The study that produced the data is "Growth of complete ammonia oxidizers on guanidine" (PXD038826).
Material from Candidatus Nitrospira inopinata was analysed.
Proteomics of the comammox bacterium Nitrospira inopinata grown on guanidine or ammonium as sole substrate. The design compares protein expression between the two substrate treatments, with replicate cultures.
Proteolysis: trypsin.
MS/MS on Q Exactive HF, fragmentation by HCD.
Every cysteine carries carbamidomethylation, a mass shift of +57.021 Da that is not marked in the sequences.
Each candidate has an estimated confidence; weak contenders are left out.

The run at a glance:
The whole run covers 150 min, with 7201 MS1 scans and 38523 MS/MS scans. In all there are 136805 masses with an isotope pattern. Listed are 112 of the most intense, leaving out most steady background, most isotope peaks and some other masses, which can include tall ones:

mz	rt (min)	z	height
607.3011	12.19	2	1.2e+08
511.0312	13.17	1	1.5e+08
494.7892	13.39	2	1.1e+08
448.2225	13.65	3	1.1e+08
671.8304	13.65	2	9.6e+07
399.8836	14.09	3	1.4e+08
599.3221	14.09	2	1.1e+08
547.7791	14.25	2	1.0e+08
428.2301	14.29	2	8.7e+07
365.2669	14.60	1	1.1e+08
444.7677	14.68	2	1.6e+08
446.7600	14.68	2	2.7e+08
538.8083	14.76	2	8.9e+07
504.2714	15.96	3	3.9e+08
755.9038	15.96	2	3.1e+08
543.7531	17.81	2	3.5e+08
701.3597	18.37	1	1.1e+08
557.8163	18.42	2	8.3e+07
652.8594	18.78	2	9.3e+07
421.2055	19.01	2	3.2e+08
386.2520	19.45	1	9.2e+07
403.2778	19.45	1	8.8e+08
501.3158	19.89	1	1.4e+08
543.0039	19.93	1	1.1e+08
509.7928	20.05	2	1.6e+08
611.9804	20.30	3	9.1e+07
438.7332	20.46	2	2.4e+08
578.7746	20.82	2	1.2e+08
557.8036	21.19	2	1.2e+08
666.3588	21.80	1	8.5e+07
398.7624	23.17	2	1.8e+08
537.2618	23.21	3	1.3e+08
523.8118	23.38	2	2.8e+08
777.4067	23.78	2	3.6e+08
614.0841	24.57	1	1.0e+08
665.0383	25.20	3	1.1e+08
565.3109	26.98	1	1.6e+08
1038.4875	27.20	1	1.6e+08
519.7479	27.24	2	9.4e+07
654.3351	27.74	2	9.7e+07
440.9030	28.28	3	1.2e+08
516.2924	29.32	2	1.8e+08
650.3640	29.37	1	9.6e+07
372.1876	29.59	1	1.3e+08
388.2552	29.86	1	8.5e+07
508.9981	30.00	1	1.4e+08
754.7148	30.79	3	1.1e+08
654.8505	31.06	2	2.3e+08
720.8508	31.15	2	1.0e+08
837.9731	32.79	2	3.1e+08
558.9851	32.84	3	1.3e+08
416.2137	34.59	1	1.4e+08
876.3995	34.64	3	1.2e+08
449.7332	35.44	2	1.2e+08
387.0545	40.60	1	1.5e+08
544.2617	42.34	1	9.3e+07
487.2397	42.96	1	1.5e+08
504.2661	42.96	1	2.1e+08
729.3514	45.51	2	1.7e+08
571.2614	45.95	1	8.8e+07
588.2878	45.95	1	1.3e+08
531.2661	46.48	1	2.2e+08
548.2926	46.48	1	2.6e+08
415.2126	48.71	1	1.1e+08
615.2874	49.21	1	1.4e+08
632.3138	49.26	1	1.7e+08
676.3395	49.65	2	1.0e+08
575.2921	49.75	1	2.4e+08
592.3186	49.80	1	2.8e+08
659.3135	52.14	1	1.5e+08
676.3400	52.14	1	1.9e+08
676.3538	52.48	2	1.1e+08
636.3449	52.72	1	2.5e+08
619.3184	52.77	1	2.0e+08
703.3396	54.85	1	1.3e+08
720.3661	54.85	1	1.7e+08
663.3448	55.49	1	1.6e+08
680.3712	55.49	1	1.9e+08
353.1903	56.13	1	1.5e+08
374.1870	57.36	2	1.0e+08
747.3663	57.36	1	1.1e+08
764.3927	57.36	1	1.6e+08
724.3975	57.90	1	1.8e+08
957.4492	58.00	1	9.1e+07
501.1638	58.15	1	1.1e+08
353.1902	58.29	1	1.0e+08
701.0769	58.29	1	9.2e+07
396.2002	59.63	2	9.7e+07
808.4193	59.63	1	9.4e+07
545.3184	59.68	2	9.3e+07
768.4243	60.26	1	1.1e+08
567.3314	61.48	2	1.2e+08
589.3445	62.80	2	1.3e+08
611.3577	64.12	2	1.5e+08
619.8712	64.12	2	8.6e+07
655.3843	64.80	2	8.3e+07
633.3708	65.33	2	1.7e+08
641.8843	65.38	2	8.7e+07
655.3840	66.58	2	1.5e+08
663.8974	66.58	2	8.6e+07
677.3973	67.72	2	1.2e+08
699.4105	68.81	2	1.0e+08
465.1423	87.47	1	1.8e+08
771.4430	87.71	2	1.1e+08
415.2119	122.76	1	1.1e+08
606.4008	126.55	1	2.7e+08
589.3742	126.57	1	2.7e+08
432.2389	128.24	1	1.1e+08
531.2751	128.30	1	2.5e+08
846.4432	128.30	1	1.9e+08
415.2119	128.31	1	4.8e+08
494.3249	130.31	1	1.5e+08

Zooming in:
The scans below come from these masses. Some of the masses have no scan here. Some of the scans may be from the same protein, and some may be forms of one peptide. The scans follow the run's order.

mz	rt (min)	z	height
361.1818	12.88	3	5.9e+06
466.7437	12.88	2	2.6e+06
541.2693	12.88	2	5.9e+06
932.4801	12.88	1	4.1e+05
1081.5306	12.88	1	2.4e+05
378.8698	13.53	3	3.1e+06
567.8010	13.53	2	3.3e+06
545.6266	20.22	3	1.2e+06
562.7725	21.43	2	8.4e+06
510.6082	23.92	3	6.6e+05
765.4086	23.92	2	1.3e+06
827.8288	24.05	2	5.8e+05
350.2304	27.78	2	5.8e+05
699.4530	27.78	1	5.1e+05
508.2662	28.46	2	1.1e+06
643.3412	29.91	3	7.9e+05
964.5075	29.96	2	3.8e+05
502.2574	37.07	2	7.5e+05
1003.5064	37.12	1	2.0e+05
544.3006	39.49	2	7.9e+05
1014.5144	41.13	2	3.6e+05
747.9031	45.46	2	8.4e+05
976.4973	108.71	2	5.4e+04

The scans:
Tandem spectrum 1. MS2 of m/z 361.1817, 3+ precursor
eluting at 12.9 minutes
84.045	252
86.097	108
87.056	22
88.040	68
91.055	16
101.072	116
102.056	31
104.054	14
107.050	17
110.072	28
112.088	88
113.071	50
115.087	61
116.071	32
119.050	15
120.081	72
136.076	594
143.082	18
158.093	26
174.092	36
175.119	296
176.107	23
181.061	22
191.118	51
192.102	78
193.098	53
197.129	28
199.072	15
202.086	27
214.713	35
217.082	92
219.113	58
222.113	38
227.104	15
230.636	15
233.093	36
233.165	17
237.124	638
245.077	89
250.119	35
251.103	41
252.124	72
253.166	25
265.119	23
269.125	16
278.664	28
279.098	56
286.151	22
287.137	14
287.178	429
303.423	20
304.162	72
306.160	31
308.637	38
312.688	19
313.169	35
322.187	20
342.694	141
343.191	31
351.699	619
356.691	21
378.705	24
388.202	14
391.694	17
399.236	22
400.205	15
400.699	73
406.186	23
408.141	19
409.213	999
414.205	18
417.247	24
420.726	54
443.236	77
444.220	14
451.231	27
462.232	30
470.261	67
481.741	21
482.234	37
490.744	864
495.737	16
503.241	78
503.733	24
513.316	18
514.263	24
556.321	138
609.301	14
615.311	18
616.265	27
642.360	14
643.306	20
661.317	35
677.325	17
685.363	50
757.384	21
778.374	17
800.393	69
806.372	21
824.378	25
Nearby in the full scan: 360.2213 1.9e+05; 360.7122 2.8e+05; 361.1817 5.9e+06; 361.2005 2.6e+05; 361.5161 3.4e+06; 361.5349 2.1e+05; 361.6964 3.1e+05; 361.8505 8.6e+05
ID: TYDELRER
Match probability: 99%
Other contenders: none in contention
Explained peaks:
imm(E-H2O) 84.045
imm(L/I) 86.097
imm(D) 88.040
imm(E) 102.056
imm(R-NH3) 112.088
imm(Y) 136.076
y1-NH3 158.093
y1 175.119
DE-CO internal 217.082
y3++ 230.636
a2 237.124
DE internal 245.077
YD-CO internal 251.103
b2 265.119
y4-NH3++ 278.664
YD internal 279.098
y2-H2O 286.151
y2-NH3 287.137
y4++ 287.178
y2 304.162
y5-H2O++ 342.694
y5++ 351.699
ELR internal 399.236
y6-H2O++ 400.205
y6-NH3++ 400.699
YDE internal 408.141
y6++ 409.213
y3-NH3 443.236
y7-H2O++ 481.741
y7-NH3++ 482.234
y7++ 490.744
DELR internal 514.263
y4-NH3 556.321
y5-NH3 685.363
b6 778.374
y6-NH3 800.393

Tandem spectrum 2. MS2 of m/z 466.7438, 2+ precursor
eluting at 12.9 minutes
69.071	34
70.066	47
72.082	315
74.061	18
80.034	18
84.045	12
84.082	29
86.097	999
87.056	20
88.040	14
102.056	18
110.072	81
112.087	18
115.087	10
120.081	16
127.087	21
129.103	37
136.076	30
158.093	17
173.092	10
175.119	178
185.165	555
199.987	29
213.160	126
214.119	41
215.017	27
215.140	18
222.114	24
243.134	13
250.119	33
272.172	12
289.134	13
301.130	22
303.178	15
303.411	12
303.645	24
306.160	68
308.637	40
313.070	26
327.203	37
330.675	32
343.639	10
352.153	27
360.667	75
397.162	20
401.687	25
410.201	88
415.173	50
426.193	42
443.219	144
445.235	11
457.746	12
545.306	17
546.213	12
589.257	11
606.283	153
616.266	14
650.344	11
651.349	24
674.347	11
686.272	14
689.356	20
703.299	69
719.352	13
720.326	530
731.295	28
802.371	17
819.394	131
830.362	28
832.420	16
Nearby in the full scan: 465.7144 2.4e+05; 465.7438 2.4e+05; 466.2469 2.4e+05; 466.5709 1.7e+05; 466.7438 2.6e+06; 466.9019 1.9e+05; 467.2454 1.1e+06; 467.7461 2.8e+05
ID: IVNYHMR
Match probability: 99%
Other contenders: none in contention
Explained peaks:
imm(V) 72.082
imm(L/I) 86.097
imm(N) 87.056
imm(H) 110.072
imm(R-NH3) 112.087
imm(Y) 136.076
y1-NH3 158.093
y1 175.119
a2 185.165
b2 213.160
VN internal 214.119
y2-NH3 289.134
YH internal 301.130
y4++ 303.645
y2 306.160
b3 327.203
y5-NH3++ 352.153
y5++ 360.667
y6-NH3++ 401.687
y6++ 410.201
NYH internal 415.173
y3-NH3 426.193
y3 443.219
NYHM internal 546.213
y4-NH3 589.257
y4 606.283
y5-NH3 703.299
y5 720.326
y6-NH3 802.371
y6 819.394

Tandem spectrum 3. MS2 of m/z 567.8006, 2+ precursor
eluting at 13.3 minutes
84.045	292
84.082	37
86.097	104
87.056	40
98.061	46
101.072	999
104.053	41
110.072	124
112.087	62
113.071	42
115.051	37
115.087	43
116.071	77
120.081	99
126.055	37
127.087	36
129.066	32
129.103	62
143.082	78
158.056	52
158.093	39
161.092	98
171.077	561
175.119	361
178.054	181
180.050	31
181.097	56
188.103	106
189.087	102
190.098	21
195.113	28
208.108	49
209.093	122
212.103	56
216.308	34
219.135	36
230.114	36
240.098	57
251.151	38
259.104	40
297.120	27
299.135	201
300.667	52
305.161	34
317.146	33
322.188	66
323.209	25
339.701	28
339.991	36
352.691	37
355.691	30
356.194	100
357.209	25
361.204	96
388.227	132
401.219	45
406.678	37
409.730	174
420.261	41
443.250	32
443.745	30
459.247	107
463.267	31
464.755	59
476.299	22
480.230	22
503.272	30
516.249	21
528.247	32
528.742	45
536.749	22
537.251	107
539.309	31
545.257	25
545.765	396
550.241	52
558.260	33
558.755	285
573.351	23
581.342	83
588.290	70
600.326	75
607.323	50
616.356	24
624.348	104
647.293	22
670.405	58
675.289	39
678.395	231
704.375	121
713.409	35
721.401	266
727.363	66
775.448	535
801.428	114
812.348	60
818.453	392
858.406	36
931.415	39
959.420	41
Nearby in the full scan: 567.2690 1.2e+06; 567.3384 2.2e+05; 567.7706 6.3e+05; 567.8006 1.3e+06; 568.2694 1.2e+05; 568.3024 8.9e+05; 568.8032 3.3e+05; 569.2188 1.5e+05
ID: STQPPPK(+43.01)HLS
Match probability: 90%
Other contenders: none in contention
Explained peaks:
imm(Q-NH3) 84.045
imm(L/I) 86.097
imm(Q) 101.072
imm(H) 110.072
a2 161.092
b2-H2O 171.077
b2 189.087
y2 219.135
b3-H2O 299.135
b3 317.146
y6-NH3++ 352.691
y3 356.194
y6++ 361.204
y7-NH3++ 401.219
y7++ 409.730
PPPK(+43.01) internal 463.267
y8-H2O++ 464.755
PPK(+43.01)H internal 503.272
PPPK(+43.01)H internal 600.326
y5-NH3 607.323
PPK(+43.01)HL internal 616.356
y5 624.348
y6-NH3 704.375
PPPK(+43.01)HL internal 713.409
y6 721.401
y7-NH3 801.428
y7 818.453

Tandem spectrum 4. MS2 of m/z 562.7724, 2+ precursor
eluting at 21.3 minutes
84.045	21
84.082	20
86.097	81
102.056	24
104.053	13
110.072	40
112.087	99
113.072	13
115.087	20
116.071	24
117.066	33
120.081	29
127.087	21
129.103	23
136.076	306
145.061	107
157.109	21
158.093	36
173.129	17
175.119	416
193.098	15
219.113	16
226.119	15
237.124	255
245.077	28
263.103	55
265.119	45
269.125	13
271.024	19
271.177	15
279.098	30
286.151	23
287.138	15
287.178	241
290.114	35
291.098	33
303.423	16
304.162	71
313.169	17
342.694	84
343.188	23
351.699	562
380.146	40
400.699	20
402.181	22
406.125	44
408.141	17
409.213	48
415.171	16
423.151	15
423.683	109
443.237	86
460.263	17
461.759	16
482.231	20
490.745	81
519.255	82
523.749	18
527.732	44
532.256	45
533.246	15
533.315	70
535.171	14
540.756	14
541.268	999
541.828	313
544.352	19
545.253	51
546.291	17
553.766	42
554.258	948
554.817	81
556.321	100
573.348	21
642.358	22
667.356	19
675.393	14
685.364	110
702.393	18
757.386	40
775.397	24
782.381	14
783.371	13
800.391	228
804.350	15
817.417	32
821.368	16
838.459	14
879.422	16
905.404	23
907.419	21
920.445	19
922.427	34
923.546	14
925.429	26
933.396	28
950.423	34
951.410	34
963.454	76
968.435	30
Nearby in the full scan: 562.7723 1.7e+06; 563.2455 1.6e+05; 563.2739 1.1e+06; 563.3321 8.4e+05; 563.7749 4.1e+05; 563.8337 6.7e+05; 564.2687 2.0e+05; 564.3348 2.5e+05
Compared with scan 1, this peptide measures about 43.01 Da heavier. Recurring here: that scan's y1, y2, y4++, y5++, y6++ and y7++.
ID: (+43.01)-TYDELRER
Match probability: 80%
Other contenders: anything else 20%
Explained peaks:
imm(E-H2O) 84.045
imm(L/I) 86.097
imm(E) 102.056
imm(R-NH3) 112.087
a1 117.066
imm(Y) 136.076
b1 145.061
y1-H2O 157.109
y1-NH3 158.093
y1 175.119
DE internal 245.077
YD internal 279.098
y2-H2O 286.151
y2-NH3 287.138
y4++ 287.178
b2-H2O 290.114
y2 304.162
y5-H2O++ 342.694
y5-NH3++ 343.188
y5++ 351.699
y6-NH3++ 400.699
YDE internal 408.141
y6++ 409.213
b3 423.151
y3-NH3 443.237
y3 460.263
y7-NH3++ 482.231
y7++ 490.745
p-H2O++ 553.766
p-NH3++ 554.258
y4-NH3 556.321
y4 573.348
y5-NH3 685.364
y5 702.393
y6-NH3 800.391
b6-NH3 804.350
y6 817.417
a7 922.427
b7-NH3 933.396
b7 950.423
y7-NH3 963.454

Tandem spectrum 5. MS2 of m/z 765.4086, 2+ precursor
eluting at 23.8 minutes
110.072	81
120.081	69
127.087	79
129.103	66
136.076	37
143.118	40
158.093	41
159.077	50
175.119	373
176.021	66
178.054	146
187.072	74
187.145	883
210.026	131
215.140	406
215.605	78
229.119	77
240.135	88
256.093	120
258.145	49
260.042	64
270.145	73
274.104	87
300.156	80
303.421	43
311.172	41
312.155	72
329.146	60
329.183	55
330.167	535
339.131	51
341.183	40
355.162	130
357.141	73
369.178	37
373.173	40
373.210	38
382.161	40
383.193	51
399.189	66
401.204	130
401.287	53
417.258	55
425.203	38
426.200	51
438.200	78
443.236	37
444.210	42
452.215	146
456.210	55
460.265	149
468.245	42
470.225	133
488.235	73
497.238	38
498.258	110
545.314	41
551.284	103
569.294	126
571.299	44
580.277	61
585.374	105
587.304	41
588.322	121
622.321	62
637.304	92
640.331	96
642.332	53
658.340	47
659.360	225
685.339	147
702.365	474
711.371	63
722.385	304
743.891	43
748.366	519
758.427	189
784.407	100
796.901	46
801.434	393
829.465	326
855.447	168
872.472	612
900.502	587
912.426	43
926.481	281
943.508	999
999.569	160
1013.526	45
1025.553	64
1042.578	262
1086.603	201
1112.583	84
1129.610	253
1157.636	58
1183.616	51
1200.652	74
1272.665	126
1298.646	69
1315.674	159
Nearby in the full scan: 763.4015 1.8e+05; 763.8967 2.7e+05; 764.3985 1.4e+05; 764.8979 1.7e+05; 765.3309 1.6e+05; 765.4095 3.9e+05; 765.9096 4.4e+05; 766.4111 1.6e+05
ID: TLDASVAAVNQGGK(+43.01)R
Match probability: 85%
Other contenders: anything else 15%
Explained peaks:
y1-NH3 158.093
AS internal 159.077
y1 175.119
DA internal 187.072
a2 187.145
b2 215.140
LD internal 229.119
ASV-H2O internal 240.135
DAS-H2O internal 256.093
ASV internal 258.145
DAS internal 274.104
LDA internal 300.156
b3-H2O 312.155
ASVA internal 329.183
b3 330.167
DASV internal 373.173
a4 373.210
b4-H2O 383.193
b4 401.204
y4-NH3 443.236
y4 460.265
b5-H2O 470.225
b5 488.235
b6-H2O 569.294
y5-NH3 571.299
b6 587.304
y5 588.322
b7-H2O 640.331
b7 658.340
y6-NH3 685.339
y6 702.365
b8-H2O 711.371
y7-NH3 784.407
y7 801.434
y8-NH3 855.447
y8 872.472
y9-NH3 926.481
y9 943.508
y10-NH3 1025.553
y10 1042.578
y11-NH3 1112.583
y11 1129.610
y12-NH3 1183.616
y12 1200.652
y13-NH3 1298.646
y13 1315.674

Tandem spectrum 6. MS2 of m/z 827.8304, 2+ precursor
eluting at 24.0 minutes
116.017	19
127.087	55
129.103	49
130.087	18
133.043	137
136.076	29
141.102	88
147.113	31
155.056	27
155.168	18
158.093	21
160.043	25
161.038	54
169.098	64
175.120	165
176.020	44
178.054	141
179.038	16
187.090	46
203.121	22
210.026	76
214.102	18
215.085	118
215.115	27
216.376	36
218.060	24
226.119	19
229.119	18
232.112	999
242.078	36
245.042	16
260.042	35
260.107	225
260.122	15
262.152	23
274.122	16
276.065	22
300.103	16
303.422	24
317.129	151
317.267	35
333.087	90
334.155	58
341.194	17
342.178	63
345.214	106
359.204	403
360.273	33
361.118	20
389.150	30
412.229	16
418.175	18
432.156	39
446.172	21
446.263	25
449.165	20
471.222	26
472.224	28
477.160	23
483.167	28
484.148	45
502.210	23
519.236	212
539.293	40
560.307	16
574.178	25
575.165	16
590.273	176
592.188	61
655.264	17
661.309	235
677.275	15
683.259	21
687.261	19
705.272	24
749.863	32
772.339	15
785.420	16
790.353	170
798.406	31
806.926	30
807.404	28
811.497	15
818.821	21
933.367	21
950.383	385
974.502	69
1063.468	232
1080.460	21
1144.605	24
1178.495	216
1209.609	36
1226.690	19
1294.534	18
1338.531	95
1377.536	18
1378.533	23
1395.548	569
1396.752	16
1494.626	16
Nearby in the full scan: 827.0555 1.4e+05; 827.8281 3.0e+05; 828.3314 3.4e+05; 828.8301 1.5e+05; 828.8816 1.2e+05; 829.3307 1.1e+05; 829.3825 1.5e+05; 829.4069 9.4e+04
ID: CVGCDLCEAACPSR
Match probability: 99%
Other contenders: none in contention
Explained peaks:
a1 133.043
y1-NH3 158.093
y1 175.120
GC internal 218.060
DL internal 229.119
a2 232.112
b2 260.107
y2 262.152
LC internal 274.122
CD internal 276.065
b3 317.129
GCD internal 333.087
y3-H2O 341.194
y3-NH3 342.178
y3 359.204
CEA internal 361.118
CDL internal 389.150
VGCD internal 432.156
GCDL internal 446.172
a4 449.165
b4 477.160
y4-NH3 502.210
y4 519.236
b5-H2O 574.178
y5 590.273
b5 592.188
y6 661.309
a6 677.275
b6-H2O 687.261
b6 705.272
y7-H2O 772.339
y7 790.353
p-H2O++ 818.821
y8 950.383
y9 1063.468
y10 1178.495
y11 1338.531
y12-H2O 1377.536
y12-NH3 1378.533
y12 1395.548
y13 1494.626

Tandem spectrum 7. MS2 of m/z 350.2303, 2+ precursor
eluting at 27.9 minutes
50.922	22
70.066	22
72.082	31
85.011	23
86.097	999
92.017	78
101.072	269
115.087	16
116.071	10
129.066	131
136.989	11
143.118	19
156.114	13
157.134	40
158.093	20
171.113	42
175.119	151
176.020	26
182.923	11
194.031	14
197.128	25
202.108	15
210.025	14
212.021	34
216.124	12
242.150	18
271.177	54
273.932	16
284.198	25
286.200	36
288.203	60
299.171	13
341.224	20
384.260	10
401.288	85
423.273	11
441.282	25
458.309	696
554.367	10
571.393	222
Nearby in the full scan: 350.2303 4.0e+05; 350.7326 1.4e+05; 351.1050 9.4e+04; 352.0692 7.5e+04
ID: GALGLLR
Match probability: 99%
Other contenders: none in contention
Explained peaks:
imm(L/I) 86.097
a2 101.072
b2 129.066
LG-CO internal 143.118
y1-NH3 158.093
LG internal 171.113
y1 175.119
b3 242.150
y2-NH3 271.177
LGL internal 284.198
y5++ 286.200
y2 288.203
b4 299.171
p-H2O++ 341.224
y3-NH3 384.260
y3 401.288
y4-NH3 441.282
y4 458.309
y5-NH3 554.367
y5 571.393

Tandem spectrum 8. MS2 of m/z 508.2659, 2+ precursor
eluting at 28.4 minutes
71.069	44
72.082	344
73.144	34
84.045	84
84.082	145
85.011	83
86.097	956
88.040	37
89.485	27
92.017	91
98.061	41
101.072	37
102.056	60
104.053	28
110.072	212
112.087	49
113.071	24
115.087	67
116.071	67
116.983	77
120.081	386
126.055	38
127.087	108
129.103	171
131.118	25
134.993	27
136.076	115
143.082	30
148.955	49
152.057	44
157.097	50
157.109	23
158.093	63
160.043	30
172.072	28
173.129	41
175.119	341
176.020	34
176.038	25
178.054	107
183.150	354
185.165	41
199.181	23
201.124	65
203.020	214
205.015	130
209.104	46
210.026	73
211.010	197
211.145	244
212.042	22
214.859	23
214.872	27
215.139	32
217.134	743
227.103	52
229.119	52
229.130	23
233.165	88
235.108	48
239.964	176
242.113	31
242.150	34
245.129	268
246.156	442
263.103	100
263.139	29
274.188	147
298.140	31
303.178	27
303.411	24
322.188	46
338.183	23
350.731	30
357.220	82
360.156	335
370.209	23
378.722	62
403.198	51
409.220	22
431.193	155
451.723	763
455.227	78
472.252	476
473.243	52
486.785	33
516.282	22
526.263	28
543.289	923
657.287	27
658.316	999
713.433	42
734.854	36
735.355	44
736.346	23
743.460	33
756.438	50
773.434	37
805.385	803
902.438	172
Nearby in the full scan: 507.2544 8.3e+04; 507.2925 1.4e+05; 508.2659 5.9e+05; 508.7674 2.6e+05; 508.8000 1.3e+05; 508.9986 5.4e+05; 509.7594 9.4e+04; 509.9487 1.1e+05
ID: LPFDAPEAR
Match probability: 99%
Other contenders: none in contention
Explained peaks:
imm(E-H2O) 84.045
imm(L/I) 86.097
imm(D) 88.040
imm(E) 102.056
imm(R-NH3) 112.087
imm(F) 120.081
y1-H2O 157.109
y1-NH3 158.093
y1 175.119
a2 183.150
b2 211.145
PF-CO internal 217.134
PE internal 227.103
y2-NH3 229.130
FD-CO internal 235.108
PF internal 245.129
y2 246.156
FD internal 263.103
APE internal 298.140
PFD internal 360.156
y7++ 403.198
PFDA internal 431.193
y8++ 451.723
b4-H2O 455.227
y4 472.252
b4 473.243
b5-H2O 526.263
y5 543.289
PFDAPE internal 657.287
y6 658.316
y7 805.385
y8 902.438

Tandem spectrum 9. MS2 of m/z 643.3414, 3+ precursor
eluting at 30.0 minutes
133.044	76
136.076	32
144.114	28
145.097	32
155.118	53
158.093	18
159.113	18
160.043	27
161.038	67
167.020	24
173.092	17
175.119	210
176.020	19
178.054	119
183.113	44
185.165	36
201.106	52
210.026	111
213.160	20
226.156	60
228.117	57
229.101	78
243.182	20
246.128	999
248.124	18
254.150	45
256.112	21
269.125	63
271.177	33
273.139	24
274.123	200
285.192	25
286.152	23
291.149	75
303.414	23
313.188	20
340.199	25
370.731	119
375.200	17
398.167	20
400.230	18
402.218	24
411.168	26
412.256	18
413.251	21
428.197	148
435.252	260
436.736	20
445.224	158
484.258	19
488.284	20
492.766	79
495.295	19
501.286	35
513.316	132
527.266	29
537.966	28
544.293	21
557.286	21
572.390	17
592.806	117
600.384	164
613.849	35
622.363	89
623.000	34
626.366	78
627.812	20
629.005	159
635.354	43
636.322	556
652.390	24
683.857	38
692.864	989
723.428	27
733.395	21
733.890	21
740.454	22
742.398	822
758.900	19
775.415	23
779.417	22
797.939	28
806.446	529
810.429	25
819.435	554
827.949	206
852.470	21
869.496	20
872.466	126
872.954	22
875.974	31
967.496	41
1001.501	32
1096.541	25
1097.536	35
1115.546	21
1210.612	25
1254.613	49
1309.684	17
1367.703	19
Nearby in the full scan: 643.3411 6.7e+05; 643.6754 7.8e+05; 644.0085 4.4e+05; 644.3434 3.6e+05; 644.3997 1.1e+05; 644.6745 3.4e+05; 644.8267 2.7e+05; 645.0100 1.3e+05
ID: CIK(+43.01)VISAEDEARPLQR
Match probability: 90%
Other contenders: none in contention
Explained peaks:
a1 133.044
y1-NH3 158.093
y1 175.119
VI-CO internal 185.165
VI internal 213.160
K(+43.01)V-CO internal 243.182
a2 246.128
b2-H2O 256.112
K(+43.01)V internal 271.177
b2 274.123
IK(+43.01) internal 285.192
y2-NH3 286.152
y6++ 370.731
b3-NH3 428.197
y7++ 435.252
b3 445.224
y8-NH3++ 484.258
y8++ 492.766
y4 513.316
b4-NH3 527.266
b4 544.293
y9++ 557.286
y10++ 592.806
y11-NH3++ 627.812
y11++ 636.322
y5-NH3 652.390
y12-H2O++ 683.857
y12++ 692.864
y6-NH3 723.428
y13-H2O++ 733.395
y13-NH3++ 733.890
y6 740.454
y13++ 742.398
y14-NH3++ 819.435
y14++ 827.949
y7-NH3 852.470
y7 869.496
y15-NH3++ 875.974
y8-NH3 967.496
y9-NH3 1096.541
y11-NH3 1254.613
y12-NH3 1367.703

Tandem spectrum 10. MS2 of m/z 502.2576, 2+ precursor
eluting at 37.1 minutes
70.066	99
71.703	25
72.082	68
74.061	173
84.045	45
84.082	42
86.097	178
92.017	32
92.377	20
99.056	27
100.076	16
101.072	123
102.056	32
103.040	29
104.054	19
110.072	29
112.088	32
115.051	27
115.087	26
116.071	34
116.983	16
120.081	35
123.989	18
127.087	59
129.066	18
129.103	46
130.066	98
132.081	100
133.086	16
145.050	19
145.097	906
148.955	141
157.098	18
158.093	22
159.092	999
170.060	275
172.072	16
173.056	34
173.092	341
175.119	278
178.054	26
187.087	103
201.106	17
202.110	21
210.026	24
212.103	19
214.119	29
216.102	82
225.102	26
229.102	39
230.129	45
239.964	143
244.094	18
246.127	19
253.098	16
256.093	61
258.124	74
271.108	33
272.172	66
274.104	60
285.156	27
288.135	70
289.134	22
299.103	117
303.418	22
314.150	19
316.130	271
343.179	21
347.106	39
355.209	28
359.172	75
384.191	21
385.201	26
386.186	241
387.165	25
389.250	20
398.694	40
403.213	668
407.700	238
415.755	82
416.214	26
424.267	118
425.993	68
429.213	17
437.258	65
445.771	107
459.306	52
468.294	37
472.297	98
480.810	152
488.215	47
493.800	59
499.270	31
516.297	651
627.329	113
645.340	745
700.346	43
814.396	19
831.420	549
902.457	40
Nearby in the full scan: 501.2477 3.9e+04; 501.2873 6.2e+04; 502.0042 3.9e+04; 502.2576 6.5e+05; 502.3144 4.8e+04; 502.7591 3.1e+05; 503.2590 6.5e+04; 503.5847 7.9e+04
ID: TAWEIPMR
Match probability: 99%
Other contenders: none in contention
Explained peaks:
imm(P) 70.066
a1 74.061
imm(E-H2O) 84.045
imm(L/I) 86.097
imm(E) 102.056
imm(M) 104.054
imm(R-NH3) 112.088
a2 145.097
y1-NH3 158.093
imm(W) 159.092
b2 173.092
y1 175.119
PM-CO internal 201.106
PM internal 229.102
AW-CO internal 230.129
AW internal 258.124
WE-CO internal 288.135
y2-NH3 289.134
WE internal 316.130
b3 359.172
y3-H2O 385.201
y3-NH3 386.186
AWE internal 387.165
y3 403.213
y6-NH3++ 407.700
y6++ 416.214
WEI internal 429.213
b4 488.215
y4-NH3 499.270
y4 516.297
y5-H2O 627.329
y5 645.340
y6-NH3 814.396
y6 831.420
y7 902.457

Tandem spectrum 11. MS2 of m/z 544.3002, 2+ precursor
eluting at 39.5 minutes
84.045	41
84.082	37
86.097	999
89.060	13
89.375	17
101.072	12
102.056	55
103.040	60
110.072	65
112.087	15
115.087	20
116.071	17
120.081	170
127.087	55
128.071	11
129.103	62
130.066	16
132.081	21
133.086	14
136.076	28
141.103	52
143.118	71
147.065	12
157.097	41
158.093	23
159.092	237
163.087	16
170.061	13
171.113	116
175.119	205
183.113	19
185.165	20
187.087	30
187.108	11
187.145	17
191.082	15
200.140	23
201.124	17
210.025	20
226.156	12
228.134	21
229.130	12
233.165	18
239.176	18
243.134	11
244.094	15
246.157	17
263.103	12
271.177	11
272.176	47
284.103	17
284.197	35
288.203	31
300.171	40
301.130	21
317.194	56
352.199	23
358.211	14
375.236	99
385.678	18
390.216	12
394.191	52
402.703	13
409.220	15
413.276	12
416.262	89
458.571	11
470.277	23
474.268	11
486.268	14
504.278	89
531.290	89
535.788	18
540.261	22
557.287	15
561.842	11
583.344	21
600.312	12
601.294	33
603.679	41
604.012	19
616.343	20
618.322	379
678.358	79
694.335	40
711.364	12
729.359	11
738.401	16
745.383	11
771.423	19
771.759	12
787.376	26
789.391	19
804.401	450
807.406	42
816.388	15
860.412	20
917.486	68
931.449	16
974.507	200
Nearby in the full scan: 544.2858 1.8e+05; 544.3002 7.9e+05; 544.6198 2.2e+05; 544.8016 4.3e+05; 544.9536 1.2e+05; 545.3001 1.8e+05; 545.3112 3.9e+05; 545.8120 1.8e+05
ID: LGLWNESIR
Match probability: 99%
Other contenders: none in contention
Explained peaks:
imm(E-H2O) 84.045
imm(L/I) 86.097
imm(E) 102.056
imm(R-NH3) 112.087
a2 143.118
y1-NH3 158.093
imm(W) 159.092
b2 171.113
y1 175.119
SI-H2O internal 183.113
SI internal 201.124
NE internal 244.094
y2-NH3 271.177
LW-CO internal 272.176
b3 284.197
y2 288.203
LW internal 300.171
WN internal 301.130
y3-NH3 358.211
y3 375.236
y6-NH3++ 394.191
y6++ 402.703
b4 470.277
y4-H2O 486.268
y4 504.278
p-NH3++ 535.788
y5-H2O 600.312
y5-NH3 601.294
y5 618.322
y6-NH3 787.376
y6 804.401
y7 917.486
y8 974.507

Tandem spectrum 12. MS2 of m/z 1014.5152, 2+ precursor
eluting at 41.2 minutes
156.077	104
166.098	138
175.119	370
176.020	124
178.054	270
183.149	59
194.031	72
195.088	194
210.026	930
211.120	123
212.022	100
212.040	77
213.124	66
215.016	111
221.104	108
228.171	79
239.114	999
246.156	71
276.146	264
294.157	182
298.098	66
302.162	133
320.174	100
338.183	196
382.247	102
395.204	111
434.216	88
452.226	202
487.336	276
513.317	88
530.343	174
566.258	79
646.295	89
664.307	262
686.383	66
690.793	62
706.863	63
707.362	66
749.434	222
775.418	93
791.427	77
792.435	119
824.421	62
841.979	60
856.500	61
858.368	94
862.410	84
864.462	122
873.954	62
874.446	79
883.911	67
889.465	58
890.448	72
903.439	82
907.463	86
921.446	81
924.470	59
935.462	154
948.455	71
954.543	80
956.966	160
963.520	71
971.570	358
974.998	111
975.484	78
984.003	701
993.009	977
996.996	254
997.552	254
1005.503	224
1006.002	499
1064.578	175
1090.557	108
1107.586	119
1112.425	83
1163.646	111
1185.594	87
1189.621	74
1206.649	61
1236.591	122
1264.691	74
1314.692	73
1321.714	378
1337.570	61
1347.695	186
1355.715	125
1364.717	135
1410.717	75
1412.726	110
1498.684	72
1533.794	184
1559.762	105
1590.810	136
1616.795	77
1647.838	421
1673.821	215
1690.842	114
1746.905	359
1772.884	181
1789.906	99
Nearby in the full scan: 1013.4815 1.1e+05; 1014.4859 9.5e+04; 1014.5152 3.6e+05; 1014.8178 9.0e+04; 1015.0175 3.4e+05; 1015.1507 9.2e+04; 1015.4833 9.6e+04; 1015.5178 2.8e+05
ID: HTVGGPDGTVTVDFDK(+43.01)LAR
Match probability: 80%
Other contenders: anything else 20%
Explained peaks:
y1 175.119
a2 211.120
b2-H2O 221.104
b2 239.114
y2 246.156
b3-H2O 320.174
b3 338.183
b4 395.204
b5-H2O 434.216
b5 452.226
y4-NH3 513.317
y4 530.343
b7-H2O 646.295
b7 664.307
y6-NH3 775.418
y6 792.435
b10-H2O 903.439
y7 907.463
b10 921.446
p-H2O++ 1005.503
p-NH3++ 1006.002
y9-NH3 1090.557
y9 1107.586
y10-NH3 1189.621
y10 1206.649
b13 1236.591
y12-NH3 1347.695
y12 1364.717
b15 1498.684
y14-NH3 1559.762
y15-NH3 1616.795
y16-NH3 1673.821
y16 1690.842
y17-NH3 1772.884
y17 1789.906

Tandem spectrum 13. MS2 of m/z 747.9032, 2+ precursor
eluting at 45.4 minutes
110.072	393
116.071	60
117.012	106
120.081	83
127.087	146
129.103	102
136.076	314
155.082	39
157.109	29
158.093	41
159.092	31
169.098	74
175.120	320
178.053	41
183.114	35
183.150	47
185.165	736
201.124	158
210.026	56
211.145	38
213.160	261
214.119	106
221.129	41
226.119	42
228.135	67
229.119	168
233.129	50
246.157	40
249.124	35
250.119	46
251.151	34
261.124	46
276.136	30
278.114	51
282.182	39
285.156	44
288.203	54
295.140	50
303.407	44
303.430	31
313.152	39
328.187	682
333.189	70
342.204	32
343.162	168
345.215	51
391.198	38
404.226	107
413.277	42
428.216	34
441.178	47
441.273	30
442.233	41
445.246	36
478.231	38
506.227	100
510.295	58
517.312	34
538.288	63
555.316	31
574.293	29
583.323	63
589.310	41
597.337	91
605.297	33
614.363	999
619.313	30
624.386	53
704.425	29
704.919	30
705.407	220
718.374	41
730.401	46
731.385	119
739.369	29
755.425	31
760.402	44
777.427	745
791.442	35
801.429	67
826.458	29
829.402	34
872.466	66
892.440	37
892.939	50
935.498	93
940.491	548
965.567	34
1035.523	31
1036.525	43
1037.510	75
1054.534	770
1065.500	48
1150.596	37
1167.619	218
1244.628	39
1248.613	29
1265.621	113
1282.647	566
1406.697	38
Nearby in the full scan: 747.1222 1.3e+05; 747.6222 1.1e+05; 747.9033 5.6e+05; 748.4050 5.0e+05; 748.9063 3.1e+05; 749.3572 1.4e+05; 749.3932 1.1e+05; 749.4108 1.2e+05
ID: VIDLNYYPIASAR
Match probability: 99%
Other contenders: none in contention
Explained peaks:
imm(Y) 136.076
y1-H2O 157.109
y1-NH3 158.093
y1 175.120
PI-CO internal 183.150
a2 185.165
ID-CO internal 201.124
PI internal 211.145
b2 213.160
LN internal 228.135
ID internal 229.119
YP-CO internal 233.129
y2 246.157
NY-CO internal 250.119
YP internal 261.124
NY internal 278.114
PIA internal 282.182
b3 328.187
y3 333.189
IDL internal 342.204
DLN internal 343.162
LNY internal 391.198
y4 404.226
a4 413.277
NYY internal 441.178
b4 441.273
YPIA internal 445.246
DLNY internal 506.227
y5 517.312
b5-NH3 538.288
b5 555.316
y6-NH3 597.337
y6 614.363
b6 718.374
y7-NH3 760.402
y7 777.427
y8 940.491
y9-H2O 1036.525
y9-NH3 1037.510
y9 1054.534
y10-NH3 1150.596
y10 1167.619
y11-NH3 1265.621
y11 1282.647

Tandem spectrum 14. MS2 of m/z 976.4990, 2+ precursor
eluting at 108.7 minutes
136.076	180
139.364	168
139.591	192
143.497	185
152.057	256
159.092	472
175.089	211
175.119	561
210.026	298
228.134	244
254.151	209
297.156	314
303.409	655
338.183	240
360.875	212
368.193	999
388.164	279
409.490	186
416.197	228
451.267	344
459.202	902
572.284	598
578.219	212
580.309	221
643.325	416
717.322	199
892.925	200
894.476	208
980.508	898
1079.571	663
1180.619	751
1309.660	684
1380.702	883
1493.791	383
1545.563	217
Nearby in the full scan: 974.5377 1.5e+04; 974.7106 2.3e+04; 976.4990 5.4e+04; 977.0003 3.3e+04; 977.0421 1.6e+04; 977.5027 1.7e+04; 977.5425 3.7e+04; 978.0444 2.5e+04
ID: (+43.01)-IACALAETVSEALELYR
Match probability: 85%
Other contenders: anything else 15%
Explained peaks:
imm(Y) 136.076
y1 175.119
b2 228.134
y2 338.183
b3 388.164
ACAL internal 416.197
y3 451.267
b4 459.202
b5 572.284
y4 580.309
b6 643.325
y8 980.508
y9 1079.571
y10 1180.619
y11 1309.660
y12 1380.702
y13 1493.791

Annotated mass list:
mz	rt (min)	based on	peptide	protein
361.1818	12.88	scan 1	TYDELRER	thrH
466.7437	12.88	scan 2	IVNYHMR	thrH
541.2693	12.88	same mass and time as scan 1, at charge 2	TYDELRER	thrH
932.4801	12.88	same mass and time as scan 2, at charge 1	IVNYHMR	thrH
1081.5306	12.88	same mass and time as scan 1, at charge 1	TYDELRER	thrH
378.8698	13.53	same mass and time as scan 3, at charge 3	STQPPPK(+43.01)HLS	nuoI
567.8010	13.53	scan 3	STQPPPK(+43.01)HLS	nuoI
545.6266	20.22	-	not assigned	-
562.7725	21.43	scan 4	(+43.01)-TYDELRER (uncertain)	thrH, if the peptide is right
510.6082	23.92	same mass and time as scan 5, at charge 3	TLDASVAAVNQGGK(+43.01)R	Ribonucleoside-diphosphate reductase (A0A0S4KSN5)
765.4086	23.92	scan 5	TLDASVAAVNQGGK(+43.01)R	Ribonucleoside-diphosphate reductase (A0A0S4KSN5)
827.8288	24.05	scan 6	CVGCDLCEAACPSR	nuoI
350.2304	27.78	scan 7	GALGLLR	nuoI
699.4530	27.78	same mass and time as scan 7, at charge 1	GALGLLR	nuoI
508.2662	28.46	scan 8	LPFDAPEAR	Ribonucleoside-diphosphate reductase (A0A0S4KSN5)
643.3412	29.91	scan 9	CIK(+43.01)VISAEDEARPLQR	nuoI
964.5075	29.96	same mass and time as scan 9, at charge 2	CIK(+43.01)VISAEDEARPLQR	nuoI
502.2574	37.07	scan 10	TAWEIPMR	Ribonucleoside-diphosphate reductase (A0A0S4KSN5)
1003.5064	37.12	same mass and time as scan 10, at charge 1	TAWEIPMR	Ribonucleoside-diphosphate reductase (A0A0S4KSN5)
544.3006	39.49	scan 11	LGLWNESIR	Ribonucleoside-diphosphate reductase (A0A0S4KSN5)
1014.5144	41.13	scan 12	HTVGGPDGTVTVDFDK(+43.01)LAR (uncertain)	Ribonucleoside-diphosphate reductase (A0A0S4KSN5), if the peptide is right
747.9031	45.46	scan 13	VIDLNYYPIASAR	Ribonucleoside-diphosphate reductase (A0A0S4KSN5)
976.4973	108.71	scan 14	(+43.01)-IACALAETVSEALELYR	Ribonucleoside-diphosphate reductase (A0A0S4KSN5)

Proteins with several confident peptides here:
- Scans 1 and 2: 2 peptides of phosphoserine phosphatase (thrH, A0A0S4KN51, Candidatus Nitrospira). These scans cover residues 125-131 and 190-197 of its 205 residues. Scan 4 may belong here too.
- Scans 3, 6, 7 and 9: 4 peptides of NADH-quinone oxidoreductase subunit I (nuoI, A0A0S4KNZ8, Candidatus Nitrospira). These scans cover residues 52-58, 66-95 and 186-195 of its 195 residues.
- Scans 5, 8, 10, 11, 13 and 14: 6 peptides of Ribonucleoside-diphosphate reductase (NITINOP_0347, A0A0S4KSN5, Candidatus Nitrospira). These scans cover residues 202-218, 305-319, 512-524, 549-557, 680-688 and 714-721 of its 825 residues. Scan 12 may belong here too.